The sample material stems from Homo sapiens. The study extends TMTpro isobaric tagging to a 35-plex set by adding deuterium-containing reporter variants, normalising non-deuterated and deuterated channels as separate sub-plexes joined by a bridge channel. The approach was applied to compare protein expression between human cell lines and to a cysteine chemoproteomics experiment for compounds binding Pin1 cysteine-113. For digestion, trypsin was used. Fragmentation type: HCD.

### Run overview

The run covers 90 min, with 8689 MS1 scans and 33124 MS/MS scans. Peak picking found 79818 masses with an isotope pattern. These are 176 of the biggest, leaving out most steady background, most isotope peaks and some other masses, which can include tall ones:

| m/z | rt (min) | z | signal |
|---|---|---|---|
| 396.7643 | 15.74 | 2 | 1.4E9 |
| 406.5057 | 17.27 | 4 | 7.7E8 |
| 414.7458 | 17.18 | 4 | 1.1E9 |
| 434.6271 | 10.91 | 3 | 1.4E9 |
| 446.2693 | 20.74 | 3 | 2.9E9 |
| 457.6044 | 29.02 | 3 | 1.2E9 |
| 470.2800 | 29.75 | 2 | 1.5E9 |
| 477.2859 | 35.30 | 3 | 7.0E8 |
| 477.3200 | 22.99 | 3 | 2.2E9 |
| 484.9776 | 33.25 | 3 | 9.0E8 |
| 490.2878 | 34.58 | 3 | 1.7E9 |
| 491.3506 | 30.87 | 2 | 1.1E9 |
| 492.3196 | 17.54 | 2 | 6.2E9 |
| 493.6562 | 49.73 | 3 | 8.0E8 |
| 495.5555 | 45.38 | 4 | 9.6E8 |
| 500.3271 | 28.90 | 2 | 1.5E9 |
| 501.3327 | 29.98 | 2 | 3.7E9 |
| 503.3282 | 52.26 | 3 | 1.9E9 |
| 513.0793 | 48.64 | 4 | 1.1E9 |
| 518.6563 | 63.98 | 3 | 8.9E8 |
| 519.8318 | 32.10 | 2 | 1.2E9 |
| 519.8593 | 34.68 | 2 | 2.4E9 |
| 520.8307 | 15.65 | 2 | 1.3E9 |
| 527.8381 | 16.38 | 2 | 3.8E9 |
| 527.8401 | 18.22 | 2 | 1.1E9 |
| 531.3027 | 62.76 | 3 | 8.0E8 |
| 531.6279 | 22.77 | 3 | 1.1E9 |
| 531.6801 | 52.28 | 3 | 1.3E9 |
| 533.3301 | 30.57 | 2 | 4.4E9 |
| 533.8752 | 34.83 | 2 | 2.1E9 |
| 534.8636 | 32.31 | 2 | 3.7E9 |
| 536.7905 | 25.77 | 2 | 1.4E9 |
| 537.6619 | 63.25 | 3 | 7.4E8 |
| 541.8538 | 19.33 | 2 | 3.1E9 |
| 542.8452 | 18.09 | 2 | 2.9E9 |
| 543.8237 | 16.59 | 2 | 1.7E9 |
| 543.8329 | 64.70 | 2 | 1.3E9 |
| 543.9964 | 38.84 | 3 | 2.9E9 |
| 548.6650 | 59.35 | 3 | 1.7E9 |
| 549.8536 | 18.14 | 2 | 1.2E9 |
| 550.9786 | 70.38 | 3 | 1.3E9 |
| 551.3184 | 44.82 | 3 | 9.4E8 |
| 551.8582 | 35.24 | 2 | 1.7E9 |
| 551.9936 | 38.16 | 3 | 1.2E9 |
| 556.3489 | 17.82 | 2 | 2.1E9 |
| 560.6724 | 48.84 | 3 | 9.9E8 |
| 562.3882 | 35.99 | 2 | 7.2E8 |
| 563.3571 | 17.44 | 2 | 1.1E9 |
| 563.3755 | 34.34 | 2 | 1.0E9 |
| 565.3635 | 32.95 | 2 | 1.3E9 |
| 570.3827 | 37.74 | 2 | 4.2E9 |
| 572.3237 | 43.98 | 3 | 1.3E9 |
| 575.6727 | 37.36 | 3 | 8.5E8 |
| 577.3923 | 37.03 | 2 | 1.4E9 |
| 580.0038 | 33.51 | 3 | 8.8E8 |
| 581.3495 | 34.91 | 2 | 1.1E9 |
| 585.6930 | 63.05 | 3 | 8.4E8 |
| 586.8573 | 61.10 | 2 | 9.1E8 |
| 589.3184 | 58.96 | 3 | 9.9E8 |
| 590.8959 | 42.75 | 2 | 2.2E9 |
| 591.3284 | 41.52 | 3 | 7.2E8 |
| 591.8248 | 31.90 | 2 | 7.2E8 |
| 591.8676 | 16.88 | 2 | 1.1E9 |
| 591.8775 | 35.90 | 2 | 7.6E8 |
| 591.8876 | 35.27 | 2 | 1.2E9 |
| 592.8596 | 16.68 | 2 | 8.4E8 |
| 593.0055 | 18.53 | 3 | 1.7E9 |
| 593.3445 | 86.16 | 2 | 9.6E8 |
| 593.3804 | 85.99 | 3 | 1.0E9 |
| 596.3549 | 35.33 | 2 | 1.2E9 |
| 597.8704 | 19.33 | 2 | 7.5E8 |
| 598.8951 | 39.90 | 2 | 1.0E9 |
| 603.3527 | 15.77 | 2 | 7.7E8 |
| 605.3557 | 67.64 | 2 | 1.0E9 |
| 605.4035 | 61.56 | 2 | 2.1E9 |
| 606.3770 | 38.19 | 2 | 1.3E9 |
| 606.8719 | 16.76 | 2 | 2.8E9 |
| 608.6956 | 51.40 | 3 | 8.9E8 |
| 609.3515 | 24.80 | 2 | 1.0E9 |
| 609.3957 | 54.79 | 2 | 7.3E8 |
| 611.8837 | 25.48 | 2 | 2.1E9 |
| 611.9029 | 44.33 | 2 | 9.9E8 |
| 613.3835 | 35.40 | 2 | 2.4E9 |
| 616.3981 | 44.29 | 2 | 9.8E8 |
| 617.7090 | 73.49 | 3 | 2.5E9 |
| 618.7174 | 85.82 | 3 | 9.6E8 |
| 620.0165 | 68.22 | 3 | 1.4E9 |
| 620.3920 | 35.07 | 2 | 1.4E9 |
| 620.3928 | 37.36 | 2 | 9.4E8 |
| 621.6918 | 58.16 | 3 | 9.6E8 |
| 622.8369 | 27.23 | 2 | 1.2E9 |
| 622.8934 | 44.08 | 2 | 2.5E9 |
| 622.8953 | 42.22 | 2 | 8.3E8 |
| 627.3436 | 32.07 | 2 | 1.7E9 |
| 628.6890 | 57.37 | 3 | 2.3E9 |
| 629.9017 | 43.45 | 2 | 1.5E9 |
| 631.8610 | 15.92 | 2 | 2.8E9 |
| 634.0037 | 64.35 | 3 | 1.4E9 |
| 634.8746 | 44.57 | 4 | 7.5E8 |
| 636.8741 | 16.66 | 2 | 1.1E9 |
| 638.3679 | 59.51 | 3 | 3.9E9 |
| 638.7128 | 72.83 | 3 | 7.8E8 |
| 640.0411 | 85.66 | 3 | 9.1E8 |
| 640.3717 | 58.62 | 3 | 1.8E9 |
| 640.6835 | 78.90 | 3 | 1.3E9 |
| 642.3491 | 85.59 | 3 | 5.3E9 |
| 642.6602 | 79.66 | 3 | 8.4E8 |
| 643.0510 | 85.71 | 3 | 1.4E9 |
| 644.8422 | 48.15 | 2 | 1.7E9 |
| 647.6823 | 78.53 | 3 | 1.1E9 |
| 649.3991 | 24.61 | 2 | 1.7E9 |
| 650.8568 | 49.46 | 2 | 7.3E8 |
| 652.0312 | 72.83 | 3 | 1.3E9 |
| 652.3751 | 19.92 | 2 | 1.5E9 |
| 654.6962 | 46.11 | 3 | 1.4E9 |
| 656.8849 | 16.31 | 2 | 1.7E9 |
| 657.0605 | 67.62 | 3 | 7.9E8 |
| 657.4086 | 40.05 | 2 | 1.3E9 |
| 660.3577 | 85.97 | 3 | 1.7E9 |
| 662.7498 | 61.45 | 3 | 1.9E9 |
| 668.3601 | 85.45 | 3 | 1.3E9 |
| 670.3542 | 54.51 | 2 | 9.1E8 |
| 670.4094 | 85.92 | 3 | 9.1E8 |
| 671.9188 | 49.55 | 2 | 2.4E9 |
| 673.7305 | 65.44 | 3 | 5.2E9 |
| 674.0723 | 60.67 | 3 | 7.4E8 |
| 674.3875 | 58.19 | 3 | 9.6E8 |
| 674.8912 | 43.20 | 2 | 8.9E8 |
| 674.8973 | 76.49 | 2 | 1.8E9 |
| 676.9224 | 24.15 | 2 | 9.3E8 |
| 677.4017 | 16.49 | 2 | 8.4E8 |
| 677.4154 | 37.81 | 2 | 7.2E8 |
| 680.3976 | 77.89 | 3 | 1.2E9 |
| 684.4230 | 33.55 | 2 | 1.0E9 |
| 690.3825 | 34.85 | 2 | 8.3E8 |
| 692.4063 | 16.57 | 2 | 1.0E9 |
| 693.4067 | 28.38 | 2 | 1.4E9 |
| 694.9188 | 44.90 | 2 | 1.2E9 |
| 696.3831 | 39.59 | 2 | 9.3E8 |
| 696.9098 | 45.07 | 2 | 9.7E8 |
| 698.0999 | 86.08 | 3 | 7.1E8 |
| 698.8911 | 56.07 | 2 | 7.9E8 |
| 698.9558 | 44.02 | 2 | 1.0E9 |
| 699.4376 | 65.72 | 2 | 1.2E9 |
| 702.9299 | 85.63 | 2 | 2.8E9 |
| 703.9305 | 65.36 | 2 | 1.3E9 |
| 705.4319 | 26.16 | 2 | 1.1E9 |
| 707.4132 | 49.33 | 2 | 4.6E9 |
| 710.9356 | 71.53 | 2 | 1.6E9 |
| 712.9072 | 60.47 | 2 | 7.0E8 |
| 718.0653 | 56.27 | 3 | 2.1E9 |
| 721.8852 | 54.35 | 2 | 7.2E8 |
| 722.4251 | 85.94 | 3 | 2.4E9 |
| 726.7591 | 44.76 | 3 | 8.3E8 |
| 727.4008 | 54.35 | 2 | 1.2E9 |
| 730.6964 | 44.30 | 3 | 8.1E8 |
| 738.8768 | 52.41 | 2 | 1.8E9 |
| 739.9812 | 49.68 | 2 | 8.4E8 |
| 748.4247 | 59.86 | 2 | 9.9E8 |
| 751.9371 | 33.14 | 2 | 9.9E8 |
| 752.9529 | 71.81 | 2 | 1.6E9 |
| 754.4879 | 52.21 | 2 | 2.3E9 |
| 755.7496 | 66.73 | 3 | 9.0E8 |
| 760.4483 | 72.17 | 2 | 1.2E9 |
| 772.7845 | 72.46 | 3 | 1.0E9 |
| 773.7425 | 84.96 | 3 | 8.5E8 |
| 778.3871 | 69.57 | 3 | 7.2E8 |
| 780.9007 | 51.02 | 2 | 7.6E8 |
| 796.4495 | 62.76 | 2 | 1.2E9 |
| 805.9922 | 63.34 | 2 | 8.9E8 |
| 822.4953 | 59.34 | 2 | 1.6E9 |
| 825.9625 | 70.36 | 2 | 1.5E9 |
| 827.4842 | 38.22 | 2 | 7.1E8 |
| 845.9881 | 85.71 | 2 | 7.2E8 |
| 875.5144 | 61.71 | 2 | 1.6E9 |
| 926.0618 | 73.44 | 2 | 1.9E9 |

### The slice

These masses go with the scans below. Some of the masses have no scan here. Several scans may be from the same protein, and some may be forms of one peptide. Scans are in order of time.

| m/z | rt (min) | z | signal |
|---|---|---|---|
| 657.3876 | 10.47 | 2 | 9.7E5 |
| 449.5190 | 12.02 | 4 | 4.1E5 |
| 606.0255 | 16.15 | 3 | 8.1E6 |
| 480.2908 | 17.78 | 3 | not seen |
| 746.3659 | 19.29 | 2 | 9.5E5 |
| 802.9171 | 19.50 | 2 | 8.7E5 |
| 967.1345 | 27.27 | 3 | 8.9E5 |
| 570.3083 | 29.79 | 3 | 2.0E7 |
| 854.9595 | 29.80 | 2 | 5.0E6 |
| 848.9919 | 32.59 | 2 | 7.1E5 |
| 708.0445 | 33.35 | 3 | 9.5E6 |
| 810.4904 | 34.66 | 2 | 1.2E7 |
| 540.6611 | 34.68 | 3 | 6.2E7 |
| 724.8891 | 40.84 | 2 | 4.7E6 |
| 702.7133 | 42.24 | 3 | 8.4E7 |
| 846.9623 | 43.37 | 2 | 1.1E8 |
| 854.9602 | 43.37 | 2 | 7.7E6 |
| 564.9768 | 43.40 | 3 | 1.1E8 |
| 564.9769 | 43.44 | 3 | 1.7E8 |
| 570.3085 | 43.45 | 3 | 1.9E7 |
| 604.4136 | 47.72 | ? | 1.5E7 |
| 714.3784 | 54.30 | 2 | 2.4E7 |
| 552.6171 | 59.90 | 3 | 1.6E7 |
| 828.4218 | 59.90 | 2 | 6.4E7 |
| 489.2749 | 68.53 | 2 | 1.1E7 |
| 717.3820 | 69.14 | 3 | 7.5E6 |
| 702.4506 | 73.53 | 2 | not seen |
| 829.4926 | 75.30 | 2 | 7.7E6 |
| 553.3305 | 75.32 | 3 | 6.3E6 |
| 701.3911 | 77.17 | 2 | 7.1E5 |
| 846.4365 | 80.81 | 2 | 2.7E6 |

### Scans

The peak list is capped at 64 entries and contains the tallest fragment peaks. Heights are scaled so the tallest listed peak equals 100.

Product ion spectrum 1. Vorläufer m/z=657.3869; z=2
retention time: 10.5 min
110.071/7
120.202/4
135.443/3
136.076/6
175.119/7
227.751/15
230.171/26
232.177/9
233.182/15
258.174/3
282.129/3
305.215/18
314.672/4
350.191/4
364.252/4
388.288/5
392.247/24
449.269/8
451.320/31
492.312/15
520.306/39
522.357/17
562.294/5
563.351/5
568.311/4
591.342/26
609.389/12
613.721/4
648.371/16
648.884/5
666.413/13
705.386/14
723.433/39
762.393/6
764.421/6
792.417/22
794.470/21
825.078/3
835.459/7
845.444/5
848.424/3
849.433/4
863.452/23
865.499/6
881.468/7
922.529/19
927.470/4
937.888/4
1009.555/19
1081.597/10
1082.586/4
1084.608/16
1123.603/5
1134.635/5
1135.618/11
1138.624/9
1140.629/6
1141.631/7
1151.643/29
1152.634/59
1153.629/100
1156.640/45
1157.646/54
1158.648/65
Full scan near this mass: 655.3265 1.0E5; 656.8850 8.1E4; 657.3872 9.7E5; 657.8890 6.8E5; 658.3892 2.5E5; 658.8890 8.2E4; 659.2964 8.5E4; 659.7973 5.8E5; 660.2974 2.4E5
Rank 1: [+304.2071]-SGAAGGSAK[+304.2071] (99%)
Source protein: Leukocyte receptor cluster member 8 (LENG8, Q96PV6)
Fragment assignments: 305.215: cleaved tag, 364.252: a1, 392.247: b1, 449.269: b2, 451.320: y1, 492.312: a3, 520.306: b3, 522.357: y2, 563.351: a4, 591.342: b4, 609.389: y3, 666.413: y4, 705.386: b6, 723.433: y5, 764.421: a7, 792.417: b7, 794.470: y6, 835.459: a8, 845.444: b8-H2O, 863.452: b8, 922.529: y8

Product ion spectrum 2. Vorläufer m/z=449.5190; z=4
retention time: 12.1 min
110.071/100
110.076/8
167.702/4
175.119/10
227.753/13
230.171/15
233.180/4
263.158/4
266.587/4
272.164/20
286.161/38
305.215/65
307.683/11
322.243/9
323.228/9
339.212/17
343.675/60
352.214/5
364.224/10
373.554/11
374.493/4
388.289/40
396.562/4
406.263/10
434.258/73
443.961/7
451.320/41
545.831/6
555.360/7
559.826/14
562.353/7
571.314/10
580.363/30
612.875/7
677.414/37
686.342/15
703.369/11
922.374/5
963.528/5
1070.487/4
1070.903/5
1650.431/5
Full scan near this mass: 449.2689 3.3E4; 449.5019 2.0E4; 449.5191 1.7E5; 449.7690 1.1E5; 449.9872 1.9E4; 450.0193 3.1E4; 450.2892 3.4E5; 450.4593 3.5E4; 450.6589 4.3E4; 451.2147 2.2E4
Rank 1: [+304.2071]-EHDK[+304.2071]PEK[+304.2071] (99%)
Source protein: TRAF3-interacting protein 1 (TRAF3IP1, Q8TDR0)
Fragment assignments: 110.071: imm. H, 286.161: b2(2+), 305.215: cleaved tag, 339.212: y3(2+), 343.675: b3(2+), 373.554: b4(3+), 406.263: a1, 434.258: b1, 451.320: y1, 555.360: y4(2+), 559.826: b4(2+), 562.353: y2-H2O, 571.314: b2, 580.363: y2, 612.875: y5(2+), 677.414: y3, 686.342: b3

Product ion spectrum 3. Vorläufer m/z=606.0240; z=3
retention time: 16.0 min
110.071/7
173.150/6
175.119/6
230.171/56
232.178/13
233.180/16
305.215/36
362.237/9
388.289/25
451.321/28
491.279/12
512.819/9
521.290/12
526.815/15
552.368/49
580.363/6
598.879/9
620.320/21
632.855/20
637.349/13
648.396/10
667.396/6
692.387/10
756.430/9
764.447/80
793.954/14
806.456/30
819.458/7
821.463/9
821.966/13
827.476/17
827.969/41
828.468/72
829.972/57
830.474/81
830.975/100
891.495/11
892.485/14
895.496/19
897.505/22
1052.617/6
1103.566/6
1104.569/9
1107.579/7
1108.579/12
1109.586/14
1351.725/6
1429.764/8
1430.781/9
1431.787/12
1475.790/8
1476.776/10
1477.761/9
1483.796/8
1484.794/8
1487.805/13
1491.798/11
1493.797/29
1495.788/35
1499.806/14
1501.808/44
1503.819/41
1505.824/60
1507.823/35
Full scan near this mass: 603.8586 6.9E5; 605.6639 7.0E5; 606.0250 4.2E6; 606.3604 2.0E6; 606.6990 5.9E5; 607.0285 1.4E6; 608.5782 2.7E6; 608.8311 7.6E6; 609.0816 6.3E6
Rank 1: [+304.2071]-GEEK[+304.2071]PDTK[+304.2071] (99%)
Source protein: Protein CASC3 (CASC3, O15234)
Fragment assignments: 305.215: cleaved tag, 362.237: b1, 451.321: y1, 491.279: b2, 526.815: b4(2+), 552.368: y2, 598.879: y5(2+), 620.320: b3, 632.855: b6(2+), 667.396: y3, 764.447: y4, 1052.617: b4

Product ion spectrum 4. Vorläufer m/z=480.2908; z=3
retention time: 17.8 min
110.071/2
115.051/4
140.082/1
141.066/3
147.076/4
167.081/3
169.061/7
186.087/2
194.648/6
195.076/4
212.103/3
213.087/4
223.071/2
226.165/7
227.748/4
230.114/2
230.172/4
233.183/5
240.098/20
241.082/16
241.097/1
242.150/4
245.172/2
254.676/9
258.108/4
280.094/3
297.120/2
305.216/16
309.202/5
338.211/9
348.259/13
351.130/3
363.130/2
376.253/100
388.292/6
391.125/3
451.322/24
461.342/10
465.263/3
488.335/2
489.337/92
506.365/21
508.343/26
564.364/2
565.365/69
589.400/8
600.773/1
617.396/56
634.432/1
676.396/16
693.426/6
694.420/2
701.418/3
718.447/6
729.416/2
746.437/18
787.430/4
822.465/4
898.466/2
Rank 1: [+304.2071]-ALQEQGGK[+304.2071] (99%)
Source protein: Protein Hook homolog 2 (HOOK2, Q96ED9)
Fragment assignments: 115.051: int(GG), 186.087: int(QG), 226.165: y1(2+), 230.114: int(QE-CO), 240.098: int(QE-H2O), 242.150: int(LQ), 254.676: y2(2+), 258.108: int(QE), 305.216: cleaved tag, 348.259: a1, 376.253: b1, 451.322: y1, 461.342: a2, 489.337: b2, 508.343: y2, 565.365: y3, 589.400: a3, 617.396: b3, 676.396: y4-NH3, 693.426: y4, 718.447: a4, 729.416: b4-NH3, 746.437: b4, 822.465: y5

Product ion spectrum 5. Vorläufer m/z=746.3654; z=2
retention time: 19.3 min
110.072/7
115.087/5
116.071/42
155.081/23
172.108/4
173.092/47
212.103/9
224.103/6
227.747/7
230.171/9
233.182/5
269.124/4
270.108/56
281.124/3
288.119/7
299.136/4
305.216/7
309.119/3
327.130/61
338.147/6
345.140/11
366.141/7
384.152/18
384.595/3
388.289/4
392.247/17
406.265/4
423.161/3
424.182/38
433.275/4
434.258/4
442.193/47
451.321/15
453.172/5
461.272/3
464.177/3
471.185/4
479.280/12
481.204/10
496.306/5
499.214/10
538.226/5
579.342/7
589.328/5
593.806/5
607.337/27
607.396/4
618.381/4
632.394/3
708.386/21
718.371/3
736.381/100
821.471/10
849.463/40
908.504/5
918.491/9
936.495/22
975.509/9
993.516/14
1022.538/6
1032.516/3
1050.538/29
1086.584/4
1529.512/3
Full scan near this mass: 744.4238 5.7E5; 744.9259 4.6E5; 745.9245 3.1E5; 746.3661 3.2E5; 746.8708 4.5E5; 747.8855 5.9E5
Rank 1: [+304.2071]-SSQELSGGPGDGP (99%)
Source protein: Transcription intermediary factor 1-beta (TRIM28, Q13263)
Fragment assignments: 116.071: y1, 155.081: y2-H2O, 173.092: y2, 212.103: int(GGP), 269.124: int(GGPG), 270.108: y3-H2O, 288.119: y3, 299.136: int(SGGP), 305.216: cleaved tag, 327.130: y4-H2O, 345.140: y4, 392.247: b1, 424.182: y5-H2O, 442.193: y5, 461.272: b2-H2O, 479.280: b2, 481.204: y6-H2O, 499.214: y6, 538.226: y7-H2O, 579.342: a3, 589.328: b3-H2O, 607.337: b3, 708.386: a4, 718.371: b4-H2O, 736.381: b4, 821.471: a5, 849.463: b5, 908.504: a6, 918.491: b6-H2O, 936.495: b6, 975.509: b7-H2O, 993.516: b7, 1022.538: a8, 1050.538: b8

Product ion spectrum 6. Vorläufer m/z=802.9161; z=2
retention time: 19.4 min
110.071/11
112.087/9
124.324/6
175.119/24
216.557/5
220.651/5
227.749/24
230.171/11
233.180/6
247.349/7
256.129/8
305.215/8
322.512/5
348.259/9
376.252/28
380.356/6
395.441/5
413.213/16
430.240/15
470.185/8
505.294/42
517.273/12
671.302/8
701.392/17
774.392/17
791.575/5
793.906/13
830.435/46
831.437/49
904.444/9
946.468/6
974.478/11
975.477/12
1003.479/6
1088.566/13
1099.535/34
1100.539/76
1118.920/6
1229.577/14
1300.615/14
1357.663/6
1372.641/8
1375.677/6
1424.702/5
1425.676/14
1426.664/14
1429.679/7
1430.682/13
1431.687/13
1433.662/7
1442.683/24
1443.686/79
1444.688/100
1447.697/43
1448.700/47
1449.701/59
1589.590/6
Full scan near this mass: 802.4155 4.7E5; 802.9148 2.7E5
Rank 1: [+304.2071]-AEPGDEALSPASR as its M+1 isotope (99%)
Source protein: 3'-5' exoribonuclease HELZ2 (HELZ2, Q9BYK8)
Fragment assignments: 112.087: imm. R-NH3, 175.119: y1, 256.129: int(SPA), 305.215: cleaved tag, 348.259: a1, 376.252: b1, 413.213: y4-NH3, 430.240: y4, 470.185: int(PGDEA), 505.294: b2, 517.273: y5, 701.392: y7, 774.392: b5, 793.906: parent-NH3(2+), 830.435: y8, 831.437: y8 13C, 974.478: b7, 975.477: b7 13C, 1099.535: y11, 1100.539: y11 13C

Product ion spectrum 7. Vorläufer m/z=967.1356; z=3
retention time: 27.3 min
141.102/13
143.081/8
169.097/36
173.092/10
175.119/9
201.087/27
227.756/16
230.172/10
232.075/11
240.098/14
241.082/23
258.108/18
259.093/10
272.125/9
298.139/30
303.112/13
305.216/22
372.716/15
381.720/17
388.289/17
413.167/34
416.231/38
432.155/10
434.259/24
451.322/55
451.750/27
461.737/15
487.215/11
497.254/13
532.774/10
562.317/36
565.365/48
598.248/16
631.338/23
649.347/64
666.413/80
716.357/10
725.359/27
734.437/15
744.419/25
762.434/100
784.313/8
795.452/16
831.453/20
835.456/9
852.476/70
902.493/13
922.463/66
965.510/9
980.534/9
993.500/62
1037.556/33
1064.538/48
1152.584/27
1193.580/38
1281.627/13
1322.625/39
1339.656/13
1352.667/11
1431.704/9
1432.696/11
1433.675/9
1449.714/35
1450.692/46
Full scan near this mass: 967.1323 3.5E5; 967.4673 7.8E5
Rank 1: [+304.2071]-EQSIC[+57.0215]AAEEQPAEDGQGETNK[+304.2071] (99%)
Source protein: Translocation protein SEC63 homolog (SEC63, Q9UGP8)
Fragment assignments: 141.102: int(PA-CO), 143.081: int(AA), 169.097: int(PA), 173.092: int(AE-CO), 201.087: int(AE), 232.075: int(C[+57.0215]A), 240.098: int(EQ-H2O), 241.082: int(EE-H2O), 258.108: int(EQ), 259.093: int(EE), 272.125: int(AAE), 298.139: int(PAE), 303.112: int(C[+57.0215]AA), 305.216: cleaved tag, 413.167: int(PAED), 432.155: int(C[+57.0215]AAE), 434.259: b1, 451.322: y1, 562.317: b2, 565.365: y2, 598.248: int(PAEDGQ), 631.338: b3-H2O, 649.347: b3, 666.413: y3, 716.357: y11-H2O(2+), 725.359: y11(2+), 734.437: a4, 744.419: b4-H2O, 762.434: b4, 795.452: y4, 835.456: y5-NH3, 852.476: y5, 922.463: b5, 965.510: a6, 980.534: y6, 993.500: b6, 1037.556: y7, 1064.538: b7, 1152.584: y8, 1193.580: b8, 1281.627: y9, 1322.625: b9, 1352.667: y10, 1431.704: y11-H2O, 1432.696: y11-H2O 13C, 1449.714: y11, 1450.692: b10

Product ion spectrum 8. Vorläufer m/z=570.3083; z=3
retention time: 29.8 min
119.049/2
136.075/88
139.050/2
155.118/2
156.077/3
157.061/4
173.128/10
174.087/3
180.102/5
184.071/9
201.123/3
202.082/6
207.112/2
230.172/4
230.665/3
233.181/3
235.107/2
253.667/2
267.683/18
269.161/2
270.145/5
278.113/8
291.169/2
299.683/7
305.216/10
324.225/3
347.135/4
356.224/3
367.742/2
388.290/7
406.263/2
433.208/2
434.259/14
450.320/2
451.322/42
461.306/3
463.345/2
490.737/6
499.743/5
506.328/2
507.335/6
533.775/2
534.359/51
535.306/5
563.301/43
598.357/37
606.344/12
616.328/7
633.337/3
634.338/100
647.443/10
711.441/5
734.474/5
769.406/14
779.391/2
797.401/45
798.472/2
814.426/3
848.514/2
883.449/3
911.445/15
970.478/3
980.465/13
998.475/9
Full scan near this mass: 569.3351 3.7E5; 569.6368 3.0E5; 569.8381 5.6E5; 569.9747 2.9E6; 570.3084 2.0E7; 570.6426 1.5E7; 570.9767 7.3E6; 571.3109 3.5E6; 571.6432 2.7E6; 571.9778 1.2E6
Rank 1: [+304.2071]-EEAYNSLM[+15.9949]K[+304.2071] (99%)
Source protein: Leucine-rich PPR motif-containing protein, mitochondrial (LRPPRC, P42704)
Fragment assignments: 136.075: imm. Y, 173.128: int(SL-CO), 174.087: int(NS-CO), 184.071: int(NS-H2O), 201.123: int(SL), 202.082: int(NS), 207.112: int(AY-CO), 235.107: int(AY), 267.683: y2-CH4SO(2+), 278.113: int(YN), 291.169: y2-NH3(2+), 299.683: y2(2+), 305.216: cleaved tag, 324.225: y3-CH4SO(2+), 356.224: y3(2+), 406.263: a1, 434.259: b1, 451.322: y1, 534.359: y2-CH4SO, 535.306: a2, 563.301: b2, 598.357: y2, 606.344: a3, 616.328: b3-H2O, 634.338: b3, 647.443: y3-CH4SO, 711.441: y3, 734.474: y4-CH4SO, 769.406: a4, 779.391: b4-H2O, 797.401: b4, 798.472: y4, 848.514: y5-CH4SO, 883.449: a5, 911.445: b5, 970.478: a6, 980.465: b6-H2O, 998.475: b6

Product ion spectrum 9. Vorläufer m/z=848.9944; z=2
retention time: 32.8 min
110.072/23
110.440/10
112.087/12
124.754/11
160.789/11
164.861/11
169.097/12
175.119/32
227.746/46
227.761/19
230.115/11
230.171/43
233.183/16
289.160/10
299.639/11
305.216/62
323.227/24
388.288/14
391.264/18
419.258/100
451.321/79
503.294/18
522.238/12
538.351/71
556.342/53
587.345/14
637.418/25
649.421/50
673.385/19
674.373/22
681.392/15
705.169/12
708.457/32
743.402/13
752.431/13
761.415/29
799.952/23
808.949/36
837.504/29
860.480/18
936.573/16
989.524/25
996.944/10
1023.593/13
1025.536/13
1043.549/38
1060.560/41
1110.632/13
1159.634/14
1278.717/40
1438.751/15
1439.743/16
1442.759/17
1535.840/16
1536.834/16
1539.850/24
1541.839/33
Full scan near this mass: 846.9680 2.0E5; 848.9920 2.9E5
Rank 1: [+304.2071]-NPASSVEAVSK[+304.2071] (99%)
Source protein: Ubinuclein-1 (UBN1, Q9NPG3)
Fragment assignments: 169.097: int(PA), 305.216: cleaved tag, 391.264: a1, 419.258: b1, 451.321: y1, 503.294: y7-H2O(2+), 538.351: y2, 587.345: b3, 637.418: y3, 674.373: b4, 708.457: y4, 743.402: b5-H2O, 761.415: b5, 837.504: y5, 860.480: b6, 936.573: y6, 989.524: b7, 1023.593: y7, 1043.549: b8-NH3, 1060.560: b8, 1110.632: y8, 1159.634: b9, 1278.717: y10

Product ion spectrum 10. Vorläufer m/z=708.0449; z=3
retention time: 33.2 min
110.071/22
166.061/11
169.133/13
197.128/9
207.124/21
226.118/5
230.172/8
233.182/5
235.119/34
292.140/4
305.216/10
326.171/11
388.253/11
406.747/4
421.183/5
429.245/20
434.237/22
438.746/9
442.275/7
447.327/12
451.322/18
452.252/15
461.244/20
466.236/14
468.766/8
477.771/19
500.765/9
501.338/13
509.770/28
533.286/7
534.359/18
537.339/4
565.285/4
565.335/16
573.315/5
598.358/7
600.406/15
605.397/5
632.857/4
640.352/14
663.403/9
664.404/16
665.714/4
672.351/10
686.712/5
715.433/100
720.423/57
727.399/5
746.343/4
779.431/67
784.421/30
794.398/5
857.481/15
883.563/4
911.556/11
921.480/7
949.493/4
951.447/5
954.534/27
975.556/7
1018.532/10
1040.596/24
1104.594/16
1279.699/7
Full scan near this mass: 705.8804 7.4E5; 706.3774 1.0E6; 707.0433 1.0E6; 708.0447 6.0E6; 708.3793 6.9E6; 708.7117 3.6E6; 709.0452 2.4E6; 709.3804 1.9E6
Rank 1: [+304.2071]-M[+15.9949]IVDPVEPHGEM[+15.9949]K[+304.2071] (99%)
Source protein: Transcription intermediary factor 1-beta (TRIM28, Q13263)
Fragment assignments: 110.071: imm. H, 292.140: int(PHG), 305.216: cleaved tag, 326.171: int(PVE), 421.183: int(EPHG), 429.245: y5-CH4SO(2+), 451.322: y1, 452.252: b1, 461.244: y5(2+), 477.771: y6-CH4SO(2+), 500.765: y6-H2O(2+), 501.338: b2-CH4SO, 509.770: y6(2+), 534.359: y2-CH4SO, 537.339: a2, 565.285: y7-H2O(2+), 565.335: b2, 598.358: y2, 600.406: b3-CH4SO, 640.352: y9-CH4SO(2+), 663.403: y3-CH4SO, 664.404: b3, 672.351: y9(2+), 686.712: parent-CH4SO(3+), 715.433: b4-CH4SO, 720.423: y4-CH4SO, 727.399: y3, 779.431: b4, 784.421: y4, 857.481: y5-CH4SO, 911.556: b6-CH4SO, 921.480: y5, 954.534: y6-CH4SO, 975.556: b6, 1018.532: y6, 1040.596: b7-CH4SO, 1104.594: b7, 1279.699: y9-CH4SO

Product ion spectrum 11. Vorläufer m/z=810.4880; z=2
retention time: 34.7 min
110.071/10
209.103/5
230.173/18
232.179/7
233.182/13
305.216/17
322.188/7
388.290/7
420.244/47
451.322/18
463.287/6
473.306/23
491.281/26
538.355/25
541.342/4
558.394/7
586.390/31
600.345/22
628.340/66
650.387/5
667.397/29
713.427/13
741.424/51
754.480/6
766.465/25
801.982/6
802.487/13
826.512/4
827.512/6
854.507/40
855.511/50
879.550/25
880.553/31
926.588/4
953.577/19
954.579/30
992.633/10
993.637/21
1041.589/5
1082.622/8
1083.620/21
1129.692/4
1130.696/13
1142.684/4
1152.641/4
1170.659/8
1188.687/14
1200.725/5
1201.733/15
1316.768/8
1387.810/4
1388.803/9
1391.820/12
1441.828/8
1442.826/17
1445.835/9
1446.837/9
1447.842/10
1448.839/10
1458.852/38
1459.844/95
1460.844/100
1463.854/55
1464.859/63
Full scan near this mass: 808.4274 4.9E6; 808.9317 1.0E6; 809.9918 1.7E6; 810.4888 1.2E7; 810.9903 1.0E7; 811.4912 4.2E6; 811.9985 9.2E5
Rank 1: [+304.2071]-DAHLLVESK[+304.2071] (99%)
Source protein: Leucine-rich PPR motif-containing protein, mitochondrial (LRPPRC, P42704)
Fragment assignments: 110.071: imm. H, 305.216: cleaved tag, 322.188: int(AHL), 420.244: b1, 451.322: y1, 463.287: a2, 491.281: b2, 538.355: y2, 600.345: a3, 628.340: b3, 667.397: y3, 713.427: a4, 741.424: b4, 766.465: y4, 801.982: parent-NH3(2+), 826.512: a5, 854.507: b5, 879.550: y5, 953.577: b6, 992.633: y6, 1082.622: b7, 1129.692: y7, 1200.725: y8

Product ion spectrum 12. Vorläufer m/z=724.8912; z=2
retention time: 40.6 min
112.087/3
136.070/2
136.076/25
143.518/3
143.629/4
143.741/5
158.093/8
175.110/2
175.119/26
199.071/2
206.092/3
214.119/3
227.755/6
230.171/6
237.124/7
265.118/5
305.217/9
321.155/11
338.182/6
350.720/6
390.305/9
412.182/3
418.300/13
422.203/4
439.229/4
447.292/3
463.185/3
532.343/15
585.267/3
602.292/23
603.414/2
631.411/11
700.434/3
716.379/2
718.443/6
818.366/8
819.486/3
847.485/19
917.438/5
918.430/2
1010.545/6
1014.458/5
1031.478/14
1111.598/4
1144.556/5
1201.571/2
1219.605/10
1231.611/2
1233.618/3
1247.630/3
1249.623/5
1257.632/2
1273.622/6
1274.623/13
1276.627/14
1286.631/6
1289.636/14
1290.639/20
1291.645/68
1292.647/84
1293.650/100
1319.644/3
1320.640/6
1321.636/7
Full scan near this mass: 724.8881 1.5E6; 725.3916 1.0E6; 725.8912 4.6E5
Rank 1: [+304.2071]-INVSEYTYR (99%)
Source protein: Guanylate cyclase soluble subunit beta-1 (GUCY1B1, Q02153)
Fragment assignments: 112.087: imm. R-NH3, 136.076: imm. Y, 158.093: y1-NH3, 175.119: y1, 305.217: cleaved tag, 321.155: y2-NH3, 338.182: y2, 390.305: a1, 418.300: b1, 422.203: y3-NH3, 439.229: y3, 532.343: b2, 585.267: y4-NH3, 602.292: y4, 603.414: a3, 631.411: b3, 700.434: b4-H2O, 716.379: parent-NH3(2+), 718.443: b4, 818.366: y6, 819.486: a5, 847.485: b5, 917.438: y7, 1010.545: b6, 1014.458: y8-NH3, 1031.478: y8, 1111.598: b7, 1257.632: b8-NH3

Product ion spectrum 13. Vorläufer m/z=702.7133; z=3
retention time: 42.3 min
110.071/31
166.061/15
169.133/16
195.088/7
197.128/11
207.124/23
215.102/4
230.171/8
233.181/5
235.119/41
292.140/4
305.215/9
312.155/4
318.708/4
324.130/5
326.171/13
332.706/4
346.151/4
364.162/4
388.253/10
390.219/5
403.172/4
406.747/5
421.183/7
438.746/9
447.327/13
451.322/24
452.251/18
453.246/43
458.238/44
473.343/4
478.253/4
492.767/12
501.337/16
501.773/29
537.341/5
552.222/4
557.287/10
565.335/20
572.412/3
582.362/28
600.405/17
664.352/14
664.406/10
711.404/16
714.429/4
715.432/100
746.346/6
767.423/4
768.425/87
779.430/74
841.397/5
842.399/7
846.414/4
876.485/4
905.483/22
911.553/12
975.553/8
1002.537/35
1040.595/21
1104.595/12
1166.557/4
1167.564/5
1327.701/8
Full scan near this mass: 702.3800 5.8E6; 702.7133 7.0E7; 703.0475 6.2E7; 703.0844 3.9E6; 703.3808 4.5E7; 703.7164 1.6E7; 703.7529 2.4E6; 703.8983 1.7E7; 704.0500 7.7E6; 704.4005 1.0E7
Compared with scan 10, this peptide measures about 15.99 Da lighter. Shared peaks include scan 10's b1, b2, b3, b4, b6, b7 and y1. Shifted by that mass, divided by the ion's charge: that scan's y2 to 582.362, y3 to 711.404, y4 to 768.425, y5 to 905.483, y5(2+) to 453.246.
Rank 1: [+304.2071]-M[+15.9949]IVDPVEPHGEMK[+304.2071] (99%)
Source protein: Transcription intermediary factor 1-beta (TRIM28, Q13263)
Fragment assignments: 110.071: imm. H, 169.133: int(PV-CO), 195.088: int(HG), 197.128: int(PV), 207.124: int(PH-CO), 215.102: int(VD), 235.119: int(PH), 292.140: int(PHG), 305.215: cleaved tag, 312.155: int(VDP), 324.130: int(HGE), 326.171: int(PVE), 346.151: int(EPH-H2O), 364.162: int(EPH), 421.183: int(EPHG), 451.322: y1, 452.251: b1, 453.246: y5(2+), 492.767: y6-H2O(2+), 501.337: b2-CH4SO, 501.773: y6(2+), 537.341: a2, 552.222: int(PHGEM), 557.287: y7-H2O(2+), 565.335: b2, 582.362: y2, 600.405: b3-CH4SO, 664.352: y9(2+), 664.406: b3, 711.404: y3, 715.432: b4-CH4SO, 768.425: y4, 779.430: b4, 876.485: b5, 905.483: y5, 911.553: b6-CH4SO, 975.553: b6, 1002.537: y6, 1040.595: b7-CH4SO, 1104.595: b7, 1327.701: y9

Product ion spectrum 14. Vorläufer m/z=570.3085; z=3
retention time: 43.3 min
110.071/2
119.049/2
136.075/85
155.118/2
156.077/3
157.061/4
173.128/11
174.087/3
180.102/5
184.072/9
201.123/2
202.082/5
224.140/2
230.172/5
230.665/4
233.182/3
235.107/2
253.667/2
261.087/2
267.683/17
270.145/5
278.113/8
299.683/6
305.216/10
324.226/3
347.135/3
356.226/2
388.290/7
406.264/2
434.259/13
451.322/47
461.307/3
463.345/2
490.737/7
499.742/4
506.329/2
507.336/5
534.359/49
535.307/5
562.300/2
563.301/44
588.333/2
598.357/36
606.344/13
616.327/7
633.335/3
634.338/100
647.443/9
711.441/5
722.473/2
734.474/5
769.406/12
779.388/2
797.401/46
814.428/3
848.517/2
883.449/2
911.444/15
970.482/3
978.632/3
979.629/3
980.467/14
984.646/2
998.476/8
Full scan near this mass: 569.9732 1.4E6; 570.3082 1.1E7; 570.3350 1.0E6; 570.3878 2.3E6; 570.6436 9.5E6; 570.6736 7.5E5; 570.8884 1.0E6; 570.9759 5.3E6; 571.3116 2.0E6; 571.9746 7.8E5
The same precursor as scan 8, but 14 min later. The peaks in common include scan 8's b4, b5, b6, y1, y2, y2(2+), y3 and y3(2+).
Rank 1: [+304.2071]-EEAYNSLM[+15.9949]K[+304.2071] (99%)
Source protein: Leucine-rich PPR motif-containing protein, mitochondrial (LRPPRC, P42704)
Fragment assignments: 136.075: imm. Y, 173.128: int(SL-CO), 174.087: int(NS-CO), 184.072: int(NS-H2O), 201.123: int(SL), 202.082: int(NS), 235.107: int(AY), 267.683: y2-CH4SO(2+), 278.113: int(YN), 299.683: y2(2+), 305.216: cleaved tag, 324.226: y3-CH4SO(2+), 356.226: y3(2+), 406.264: a1, 434.259: b1, 451.322: y1, 534.359: y2-CH4SO, 535.307: a2, 563.301: b2, 598.357: y2, 606.344: a3, 616.327: b3-H2O, 634.338: b3, 647.443: y3-CH4SO, 711.441: y3, 734.474: y4-CH4SO, 769.406: a4, 779.388: b4-H2O, 797.401: b4, 848.517: y5-CH4SO, 883.449: a5, 911.444: b5, 970.482: a6, 980.467: b6-H2O, 998.476: b6

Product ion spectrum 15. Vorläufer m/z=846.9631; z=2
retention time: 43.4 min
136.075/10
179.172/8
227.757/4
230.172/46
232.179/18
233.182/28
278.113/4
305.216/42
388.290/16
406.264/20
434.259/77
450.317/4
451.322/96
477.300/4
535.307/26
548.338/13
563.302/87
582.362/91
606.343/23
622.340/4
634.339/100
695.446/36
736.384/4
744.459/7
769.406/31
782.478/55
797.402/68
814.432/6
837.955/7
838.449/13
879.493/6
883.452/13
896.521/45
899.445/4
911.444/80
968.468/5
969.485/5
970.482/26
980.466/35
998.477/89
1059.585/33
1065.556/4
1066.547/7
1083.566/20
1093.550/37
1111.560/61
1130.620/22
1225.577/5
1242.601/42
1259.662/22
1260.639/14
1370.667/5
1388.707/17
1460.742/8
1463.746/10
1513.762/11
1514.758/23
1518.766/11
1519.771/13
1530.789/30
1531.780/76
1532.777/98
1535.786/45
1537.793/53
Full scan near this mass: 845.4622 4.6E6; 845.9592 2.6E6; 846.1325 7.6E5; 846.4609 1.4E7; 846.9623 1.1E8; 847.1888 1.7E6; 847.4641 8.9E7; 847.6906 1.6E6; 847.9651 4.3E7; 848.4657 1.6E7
Relative to scan 8, the neutral mass is about 15.99 Da lighter. Recurring here: scan 8's b1, b2, b3, b4, b5, b6 and y1. Moved by the same mass: that scan's y2 to 582.362, y3 to 695.446, y4 to 782.478.
Rank 1: [+304.2071]-EEAYNSLMK[+304.2071] (99%)
Source protein: Leucine-rich PPR motif-containing protein, mitochondrial (LRPPRC, P42704)
Fragment assignments: 136.075: imm. Y, 278.113: int(YN), 305.216: cleaved tag, 406.264: a1, 434.259: b1, 451.322: y1, 535.307: a2, 563.302: b2, 582.362: y2, 606.343: a3, 634.339: b3, 695.446: y3, 769.406: a4, 782.478: y4, 797.402: b4, 837.955: parent-H2O(2+), 838.449: parent-NH3(2+), 879.493: y5-NH3, 883.452: a5, 896.521: y5, 911.444: b5, 970.482: a6, 980.466: b6-H2O, 998.477: b6, 1059.585: y6, 1083.566: a7, 1093.550: b7-H2O, 1111.560: b7, 1130.620: y7, 1225.577: b8-NH3, 1242.601: b8, 1259.662: y8

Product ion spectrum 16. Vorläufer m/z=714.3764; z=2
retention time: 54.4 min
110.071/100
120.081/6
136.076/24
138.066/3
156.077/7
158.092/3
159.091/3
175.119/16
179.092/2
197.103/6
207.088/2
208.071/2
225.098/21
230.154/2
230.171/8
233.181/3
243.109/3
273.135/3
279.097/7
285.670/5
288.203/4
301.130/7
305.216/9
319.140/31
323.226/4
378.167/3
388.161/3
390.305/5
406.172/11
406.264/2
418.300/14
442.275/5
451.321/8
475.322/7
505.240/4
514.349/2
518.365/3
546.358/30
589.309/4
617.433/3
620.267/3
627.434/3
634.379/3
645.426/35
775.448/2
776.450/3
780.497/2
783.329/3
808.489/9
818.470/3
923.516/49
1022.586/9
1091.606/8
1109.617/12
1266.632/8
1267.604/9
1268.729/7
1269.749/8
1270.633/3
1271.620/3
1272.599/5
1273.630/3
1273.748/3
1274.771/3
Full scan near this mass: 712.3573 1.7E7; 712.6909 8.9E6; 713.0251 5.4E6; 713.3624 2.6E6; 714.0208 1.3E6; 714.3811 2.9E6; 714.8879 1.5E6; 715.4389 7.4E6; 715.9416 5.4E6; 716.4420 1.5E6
Rank 1: [+304.2071]-LGAVYDVSHY (99%)
Source protein: Leucine-rich PPR motif-containing protein, mitochondrial (LRPPRC, P42704)
Fragment assignments: 110.071: imm. H, 136.076: imm. Y, 197.103: int(SH-CO), 207.088: int(SH-H2O), 225.098: int(SH), 279.097: int(YD), 301.130: y2-H2O, 305.216: cleaved tag, 319.140: y2, 378.167: int(VYD), 388.161: y3-H2O, 390.305: a1, 406.172: y3, 418.300: b1, 475.322: b2, 505.240: y4, 518.365: a3, 546.358: b3, 617.433: a4, 620.267: y5, 645.426: b4, 780.497: a5, 783.329: y6, 808.489: b5, 923.516: b6, 1022.586: b7, 1091.606: b8-H2O, 1109.617: b8

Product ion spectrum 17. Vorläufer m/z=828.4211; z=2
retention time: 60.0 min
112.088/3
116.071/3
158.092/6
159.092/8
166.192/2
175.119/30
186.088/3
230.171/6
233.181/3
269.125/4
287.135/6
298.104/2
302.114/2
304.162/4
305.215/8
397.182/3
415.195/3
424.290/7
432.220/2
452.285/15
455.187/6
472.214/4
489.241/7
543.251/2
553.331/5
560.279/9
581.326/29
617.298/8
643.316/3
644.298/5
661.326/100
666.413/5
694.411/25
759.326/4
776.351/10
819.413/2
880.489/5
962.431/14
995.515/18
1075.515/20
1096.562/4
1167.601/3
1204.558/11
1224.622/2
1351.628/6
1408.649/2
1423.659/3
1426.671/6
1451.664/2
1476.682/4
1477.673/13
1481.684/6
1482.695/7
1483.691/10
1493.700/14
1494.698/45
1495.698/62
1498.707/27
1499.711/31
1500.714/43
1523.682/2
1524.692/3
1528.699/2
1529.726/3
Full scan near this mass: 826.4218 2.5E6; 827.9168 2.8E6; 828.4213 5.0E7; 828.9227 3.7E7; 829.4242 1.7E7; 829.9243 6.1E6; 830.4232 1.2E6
Rank 1: [+304.2071]-FEIWDTAGQER (99%)
Source protein: Ras-related protein Rab-5C (RAB5C, P51148) (or a close relative)
Fragment assignments: 112.088: imm. R-NH3, 158.092: y1-NH3, 159.092: imm. W, 175.119: y1, 186.088: int(GQ), 287.135: y2-NH3, 302.114: int(WD), 304.162: y2, 305.215: cleaved tag, 415.195: y3-NH3, 424.290: a1, 432.220: y3, 452.285: b1, 472.214: y4-NH3, 489.241: y4, 543.251: y5-NH3, 553.331: a2, 560.279: y5, 581.326: b2, 643.316: y6-H2O, 644.298: y6-NH3, 661.326: y6, 666.413: a3, 694.411: b3, 759.326: y7-NH3, 776.351: y7, 819.413: parent-H2O(2+), 880.489: b4, 962.431: y8, 995.515: b5, 1075.515: y9, 1096.562: b6, 1167.601: b7, 1204.558: y10, 1224.622: b8

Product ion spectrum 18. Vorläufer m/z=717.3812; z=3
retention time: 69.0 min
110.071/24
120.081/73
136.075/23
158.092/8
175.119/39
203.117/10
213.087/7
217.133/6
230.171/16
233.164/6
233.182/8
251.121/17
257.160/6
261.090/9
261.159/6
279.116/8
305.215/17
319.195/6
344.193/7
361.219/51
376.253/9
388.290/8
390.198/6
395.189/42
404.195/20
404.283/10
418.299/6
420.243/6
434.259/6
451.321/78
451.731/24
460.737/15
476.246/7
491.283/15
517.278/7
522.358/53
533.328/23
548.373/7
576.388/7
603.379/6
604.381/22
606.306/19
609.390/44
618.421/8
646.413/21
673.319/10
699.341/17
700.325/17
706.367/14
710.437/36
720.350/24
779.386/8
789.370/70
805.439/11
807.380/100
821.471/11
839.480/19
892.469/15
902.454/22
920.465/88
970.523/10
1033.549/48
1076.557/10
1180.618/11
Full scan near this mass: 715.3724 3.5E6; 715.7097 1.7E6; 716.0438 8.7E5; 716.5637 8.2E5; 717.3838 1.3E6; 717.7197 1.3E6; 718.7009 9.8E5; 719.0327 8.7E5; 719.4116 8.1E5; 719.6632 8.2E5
Rank 1: [+304.2071]-ADDNSLLFMETSAK[+304.2071] (99%)
Source protein: Ras-related protein Rab-5C (RAB5C, P51148) (or a close relative)
Fragment assignments: 120.081: imm. F, 233.164: int(LF-CO), 251.121: int(FM-CO), 261.090: int(ME), 261.159: int(LF), 279.116: int(FM), 305.215: cleaved tag, 376.253: b1, 420.243: y5(2+), 451.321: y1, 491.283: b2, 522.358: y2, 606.306: b3, 609.390: y3, 710.437: y4, 720.350: b4, 779.386: a5, 789.370: b5-H2O, 807.380: b5, 821.471: y5-H2O, 839.480: y5, 892.469: a6, 902.454: b6-H2O, 920.465: b6, 970.523: y6, 1033.549: b7, 1180.618: b8

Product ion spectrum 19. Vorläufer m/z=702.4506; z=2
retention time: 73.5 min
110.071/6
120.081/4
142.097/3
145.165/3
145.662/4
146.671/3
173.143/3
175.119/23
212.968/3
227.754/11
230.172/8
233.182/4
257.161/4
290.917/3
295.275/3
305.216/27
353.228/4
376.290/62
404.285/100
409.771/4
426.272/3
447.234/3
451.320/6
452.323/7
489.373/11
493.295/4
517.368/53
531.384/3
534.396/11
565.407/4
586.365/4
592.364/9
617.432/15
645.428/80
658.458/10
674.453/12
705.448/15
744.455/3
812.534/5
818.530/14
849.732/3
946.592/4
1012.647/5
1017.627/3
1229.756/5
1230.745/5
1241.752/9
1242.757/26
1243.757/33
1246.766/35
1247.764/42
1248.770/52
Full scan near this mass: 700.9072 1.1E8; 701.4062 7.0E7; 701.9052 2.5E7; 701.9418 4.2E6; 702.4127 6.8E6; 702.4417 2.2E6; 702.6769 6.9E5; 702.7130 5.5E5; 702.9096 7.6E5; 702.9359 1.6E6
Rank 1: [+304.2071]-STVILQALVR (90%)
Source protein: Abnormal spindle-like microcephaly-associated protein (ASPM, Q8IZT6)
Fragment assignments: 175.119: y1, 257.161: y2-NH3, 305.216: cleaved tag, 493.295: b2, 586.365: y5, 592.364: b3, 705.448: b4, 812.534: y7, 818.530: b5, 946.592: b6, 1012.647: y9, 1017.627: b7

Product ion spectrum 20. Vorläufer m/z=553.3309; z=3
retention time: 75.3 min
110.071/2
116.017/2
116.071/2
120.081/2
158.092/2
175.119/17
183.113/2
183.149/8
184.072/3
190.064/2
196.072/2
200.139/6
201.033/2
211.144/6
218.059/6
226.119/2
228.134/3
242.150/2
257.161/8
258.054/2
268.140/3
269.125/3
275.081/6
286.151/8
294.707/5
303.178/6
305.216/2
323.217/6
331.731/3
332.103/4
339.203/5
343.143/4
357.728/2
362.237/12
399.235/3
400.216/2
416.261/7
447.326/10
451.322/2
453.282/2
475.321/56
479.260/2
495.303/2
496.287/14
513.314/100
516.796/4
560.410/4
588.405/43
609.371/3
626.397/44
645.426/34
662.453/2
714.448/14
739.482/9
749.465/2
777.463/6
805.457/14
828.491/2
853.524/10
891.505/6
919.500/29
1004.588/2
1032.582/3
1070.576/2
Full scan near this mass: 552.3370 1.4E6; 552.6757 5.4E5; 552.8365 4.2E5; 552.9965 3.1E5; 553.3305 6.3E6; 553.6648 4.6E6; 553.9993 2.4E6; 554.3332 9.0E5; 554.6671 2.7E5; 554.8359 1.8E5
Rank 1: [+304.2071]-GLLGC[+57.0215]NIIPLQR (99%)
Source protein: 26S proteasome non-ATPase regulatory subunit 9 (PSMD9, O00233)
Fragment assignments: 158.092: y1-NH3, 175.119: y1, 183.149: int(IP-CO), 190.064: int(GC[+57.0215]-CO), 200.139: int(NI-CO), 211.144: int(IP), 218.059: int(GC[+57.0215]), 228.134: int(NI), 242.150: int(LQ), 257.161: y4(2+), 275.081: int(C[+57.0215]N), 286.151: y2-NH3, 303.178: y2, 305.216: cleaved tag, 332.103: int(GC[+57.0215]N), 339.203: int(PLQ), 362.237: b1, 399.235: y3-NH3, 416.261: y3, 447.326: a2, 475.321: b2, 495.303: y4-H2O, 496.287: y4-NH3, 513.314: y4, 560.410: a3, 588.405: b3, 609.371: y5-NH3, 626.397: y5, 645.426: b4, 739.482: y6, 777.463: a5, 805.457: b5, 853.524: y7, 891.505: a6, 919.500: b6, 1004.588: a7, 1032.582: b7, 1070.576: y9

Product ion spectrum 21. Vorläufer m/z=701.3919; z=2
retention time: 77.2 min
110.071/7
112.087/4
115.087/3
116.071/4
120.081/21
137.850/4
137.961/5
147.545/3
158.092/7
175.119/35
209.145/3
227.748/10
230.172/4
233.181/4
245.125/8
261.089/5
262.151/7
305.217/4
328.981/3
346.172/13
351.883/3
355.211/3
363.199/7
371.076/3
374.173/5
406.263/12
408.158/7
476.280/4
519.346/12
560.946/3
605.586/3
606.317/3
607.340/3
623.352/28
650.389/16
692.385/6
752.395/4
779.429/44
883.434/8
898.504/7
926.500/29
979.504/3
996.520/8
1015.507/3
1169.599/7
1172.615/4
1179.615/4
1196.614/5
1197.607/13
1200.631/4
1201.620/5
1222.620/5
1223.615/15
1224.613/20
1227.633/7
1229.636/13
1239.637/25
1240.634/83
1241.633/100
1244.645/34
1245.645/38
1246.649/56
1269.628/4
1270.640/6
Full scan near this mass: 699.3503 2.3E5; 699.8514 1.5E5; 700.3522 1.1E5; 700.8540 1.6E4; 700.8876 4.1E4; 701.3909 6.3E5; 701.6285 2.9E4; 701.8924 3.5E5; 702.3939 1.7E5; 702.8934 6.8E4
Rank 1: [+304.2071]-TLMEFITSR (99%)
Source protein: Protein furry homolog-like (FRYL, O94915)
Fragment assignments: 112.087: imm. R-NH3, 120.081: imm. F, 158.092: y1-NH3, 175.119: y1, 245.125: y2-NH3, 262.151: y2, 305.217: cleaved tag, 346.172: y3-NH3, 363.199: y3, 374.173: int(LME), 406.263: b1, 408.158: int(MEF), 476.280: y4, 519.346: b2, 623.352: y5, 650.389: b3, 692.385: parent-H2O(2+), 752.395: y6, 779.429: b4, 883.434: y7, 898.504: a5, 926.500: b5, 996.520: y8

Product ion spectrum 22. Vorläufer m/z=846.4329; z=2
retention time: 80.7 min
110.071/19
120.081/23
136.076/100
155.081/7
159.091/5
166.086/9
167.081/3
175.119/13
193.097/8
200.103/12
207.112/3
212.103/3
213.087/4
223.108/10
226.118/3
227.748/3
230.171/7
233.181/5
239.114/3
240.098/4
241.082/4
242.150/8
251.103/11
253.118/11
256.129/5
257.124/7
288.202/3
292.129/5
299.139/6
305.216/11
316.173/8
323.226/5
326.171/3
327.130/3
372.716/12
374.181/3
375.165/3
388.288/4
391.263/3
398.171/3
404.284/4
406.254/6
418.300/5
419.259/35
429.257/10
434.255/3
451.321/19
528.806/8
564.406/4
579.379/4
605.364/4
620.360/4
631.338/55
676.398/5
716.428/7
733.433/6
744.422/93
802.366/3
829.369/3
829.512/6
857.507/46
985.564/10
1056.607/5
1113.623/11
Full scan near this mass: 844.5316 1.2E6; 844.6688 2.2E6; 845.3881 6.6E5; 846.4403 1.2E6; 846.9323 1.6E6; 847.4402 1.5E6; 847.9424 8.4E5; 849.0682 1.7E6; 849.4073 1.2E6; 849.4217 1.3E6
Rank 1: [+304.2071]-NPDLIQAGYYSF (99%)
Source protein: NACHT, LRR and PYD domains-containing protein 2 (NLRP2, Q9NX02)
Fragment assignments: 120.081: imm. F, 136.076: imm. Y, 166.086: y1, 200.103: int(QA), 213.087: int(PD), 223.108: int(YS-CO), 242.150: int(IQ), 251.103: int(YS), 253.118: y2, 257.124: int(QAG), 292.129: int(AGY), 305.216: cleaved tag, 326.171: int(PDL), 391.263: a1, 398.171: y3-H2O, 419.259: b1, 631.338: b3, 716.428: a4, 744.422: b4, 829.512: a5, 857.507: b5, 985.564: b6, 1056.607: b7, 1113.623: b8

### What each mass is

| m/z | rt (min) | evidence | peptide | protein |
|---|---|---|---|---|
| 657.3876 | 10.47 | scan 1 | [+304.2071]-SGAAGGSAK[+304.2071] | LENG8 |
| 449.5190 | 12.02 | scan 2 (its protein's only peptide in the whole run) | [+304.2071]-EHDK[+304.2071]PEK[+304.2071] | TRAF3IP1 (rests on one peptide) |
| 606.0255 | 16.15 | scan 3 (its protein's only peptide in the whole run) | [+304.2071]-GEEK[+304.2071]PDTK[+304.2071] | CASC3 (rests on one peptide) |
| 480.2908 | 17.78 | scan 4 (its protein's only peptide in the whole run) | [+304.2071]-ALQEQGGK[+304.2071] | HOOK2 (rests on one peptide) |
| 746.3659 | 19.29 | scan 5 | [+304.2071]-SSQELSGGPGDGP | TRIM28 |
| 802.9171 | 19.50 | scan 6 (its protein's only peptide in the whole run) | [+304.2071]-AEPGDEALSPASR as its M+1 isotope | HELZ2 (rests on one peptide) |
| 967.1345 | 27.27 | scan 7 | [+304.2071]-EQSIC[+57.0215]AAEEQPAEDGQGETNK[+304.2071] | SEC63 |
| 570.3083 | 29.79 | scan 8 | [+304.2071]-EEAYNSLM[+15.9949]K[+304.2071] | LRPPRC |
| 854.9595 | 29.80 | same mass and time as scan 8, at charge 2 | [+304.2071]-EEAYNSLM[+15.9949]K[+304.2071] | LRPPRC |
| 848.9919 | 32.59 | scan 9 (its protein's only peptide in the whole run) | [+304.2071]-NPASSVEAVSK[+304.2071] | UBN1 (rests on one peptide) |
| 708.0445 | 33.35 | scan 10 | [+304.2071]-M[+15.9949]IVDPVEPHGEM[+15.9949]K[+304.2071] | TRIM28 |
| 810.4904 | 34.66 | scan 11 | [+304.2071]-DAHLLVESK[+304.2071] | LRPPRC |
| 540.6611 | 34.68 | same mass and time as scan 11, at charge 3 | [+304.2071]-DAHLLVESK[+304.2071] | LRPPRC |
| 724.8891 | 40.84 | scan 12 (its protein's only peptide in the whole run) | [+304.2071]-INVSEYTYR | GUCY1B1 (rests on one peptide) |
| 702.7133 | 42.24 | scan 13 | [+304.2071]-M[+15.9949]IVDPVEPHGEMK[+304.2071] | TRIM28 |
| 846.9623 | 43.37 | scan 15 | [+304.2071]-EEAYNSLMK[+304.2071] | LRPPRC |
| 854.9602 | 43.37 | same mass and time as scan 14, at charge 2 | [+304.2071]-EEAYNSLM[+15.9949]K[+304.2071] | LRPPRC |
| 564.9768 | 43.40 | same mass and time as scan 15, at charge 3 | [+304.2071]-EEAYNSLMK[+304.2071] | LRPPRC |
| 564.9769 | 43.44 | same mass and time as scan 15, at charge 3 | [+304.2071]-EEAYNSLMK[+304.2071] | LRPPRC |
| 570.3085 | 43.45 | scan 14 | [+304.2071]-EEAYNSLM[+15.9949]K[+304.2071] | LRPPRC |
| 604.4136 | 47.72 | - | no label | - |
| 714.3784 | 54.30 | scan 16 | [+304.2071]-LGAVYDVSHY | LRPPRC |
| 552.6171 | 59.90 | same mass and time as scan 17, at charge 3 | [+304.2071]-FEIWDTAGQER | RAB5C (or a close relative) |
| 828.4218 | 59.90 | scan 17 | [+304.2071]-FEIWDTAGQER | RAB5C (or a close relative) |
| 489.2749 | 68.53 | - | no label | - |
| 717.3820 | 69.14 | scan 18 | [+304.2071]-ADDNSLLFMETSAK[+304.2071] | RAB5C (or a close relative) |
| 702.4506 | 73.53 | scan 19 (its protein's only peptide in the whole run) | [+304.2071]-STVILQALVR | ASPM (rests on one peptide) |
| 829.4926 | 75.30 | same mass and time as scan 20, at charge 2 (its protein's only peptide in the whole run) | [+304.2071]-GLLGC[+57.0215]NIIPLQR | PSMD9 (rests on one peptide) |
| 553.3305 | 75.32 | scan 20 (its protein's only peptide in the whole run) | [+304.2071]-GLLGC[+57.0215]NIIPLQR | PSMD9 (rests on one peptide) |
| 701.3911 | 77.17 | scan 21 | [+304.2071]-TLMEFITSR | FRYL |
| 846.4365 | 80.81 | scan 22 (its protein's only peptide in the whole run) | [+304.2071]-NPDLIQAGYYSF | NLRP2 (rests on one peptide) |

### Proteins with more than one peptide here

- Scans 5, 10 and 13: 2 peptides of Transcription intermediary factor 1-beta (TRIM28, Q13263). These scans cover residues 378-390 and 823-835 of its 835 residues.
- Scans 8, 11, 14, 15 and 16: 3 peptides of Leucine-rich PPR motif-containing protein, mitochondrial (LRPPRC, P42704). These scans cover residues 156-165, 641-649 and 1318-1326 of its 1394 residues.
- Scans 17 and 18: 2 peptides of Ras-related protein Rab-5C (RAB5C, P51148). These scans cover residues 72-82 and 153-166 of its 216 residues. Each could also come from a close relative.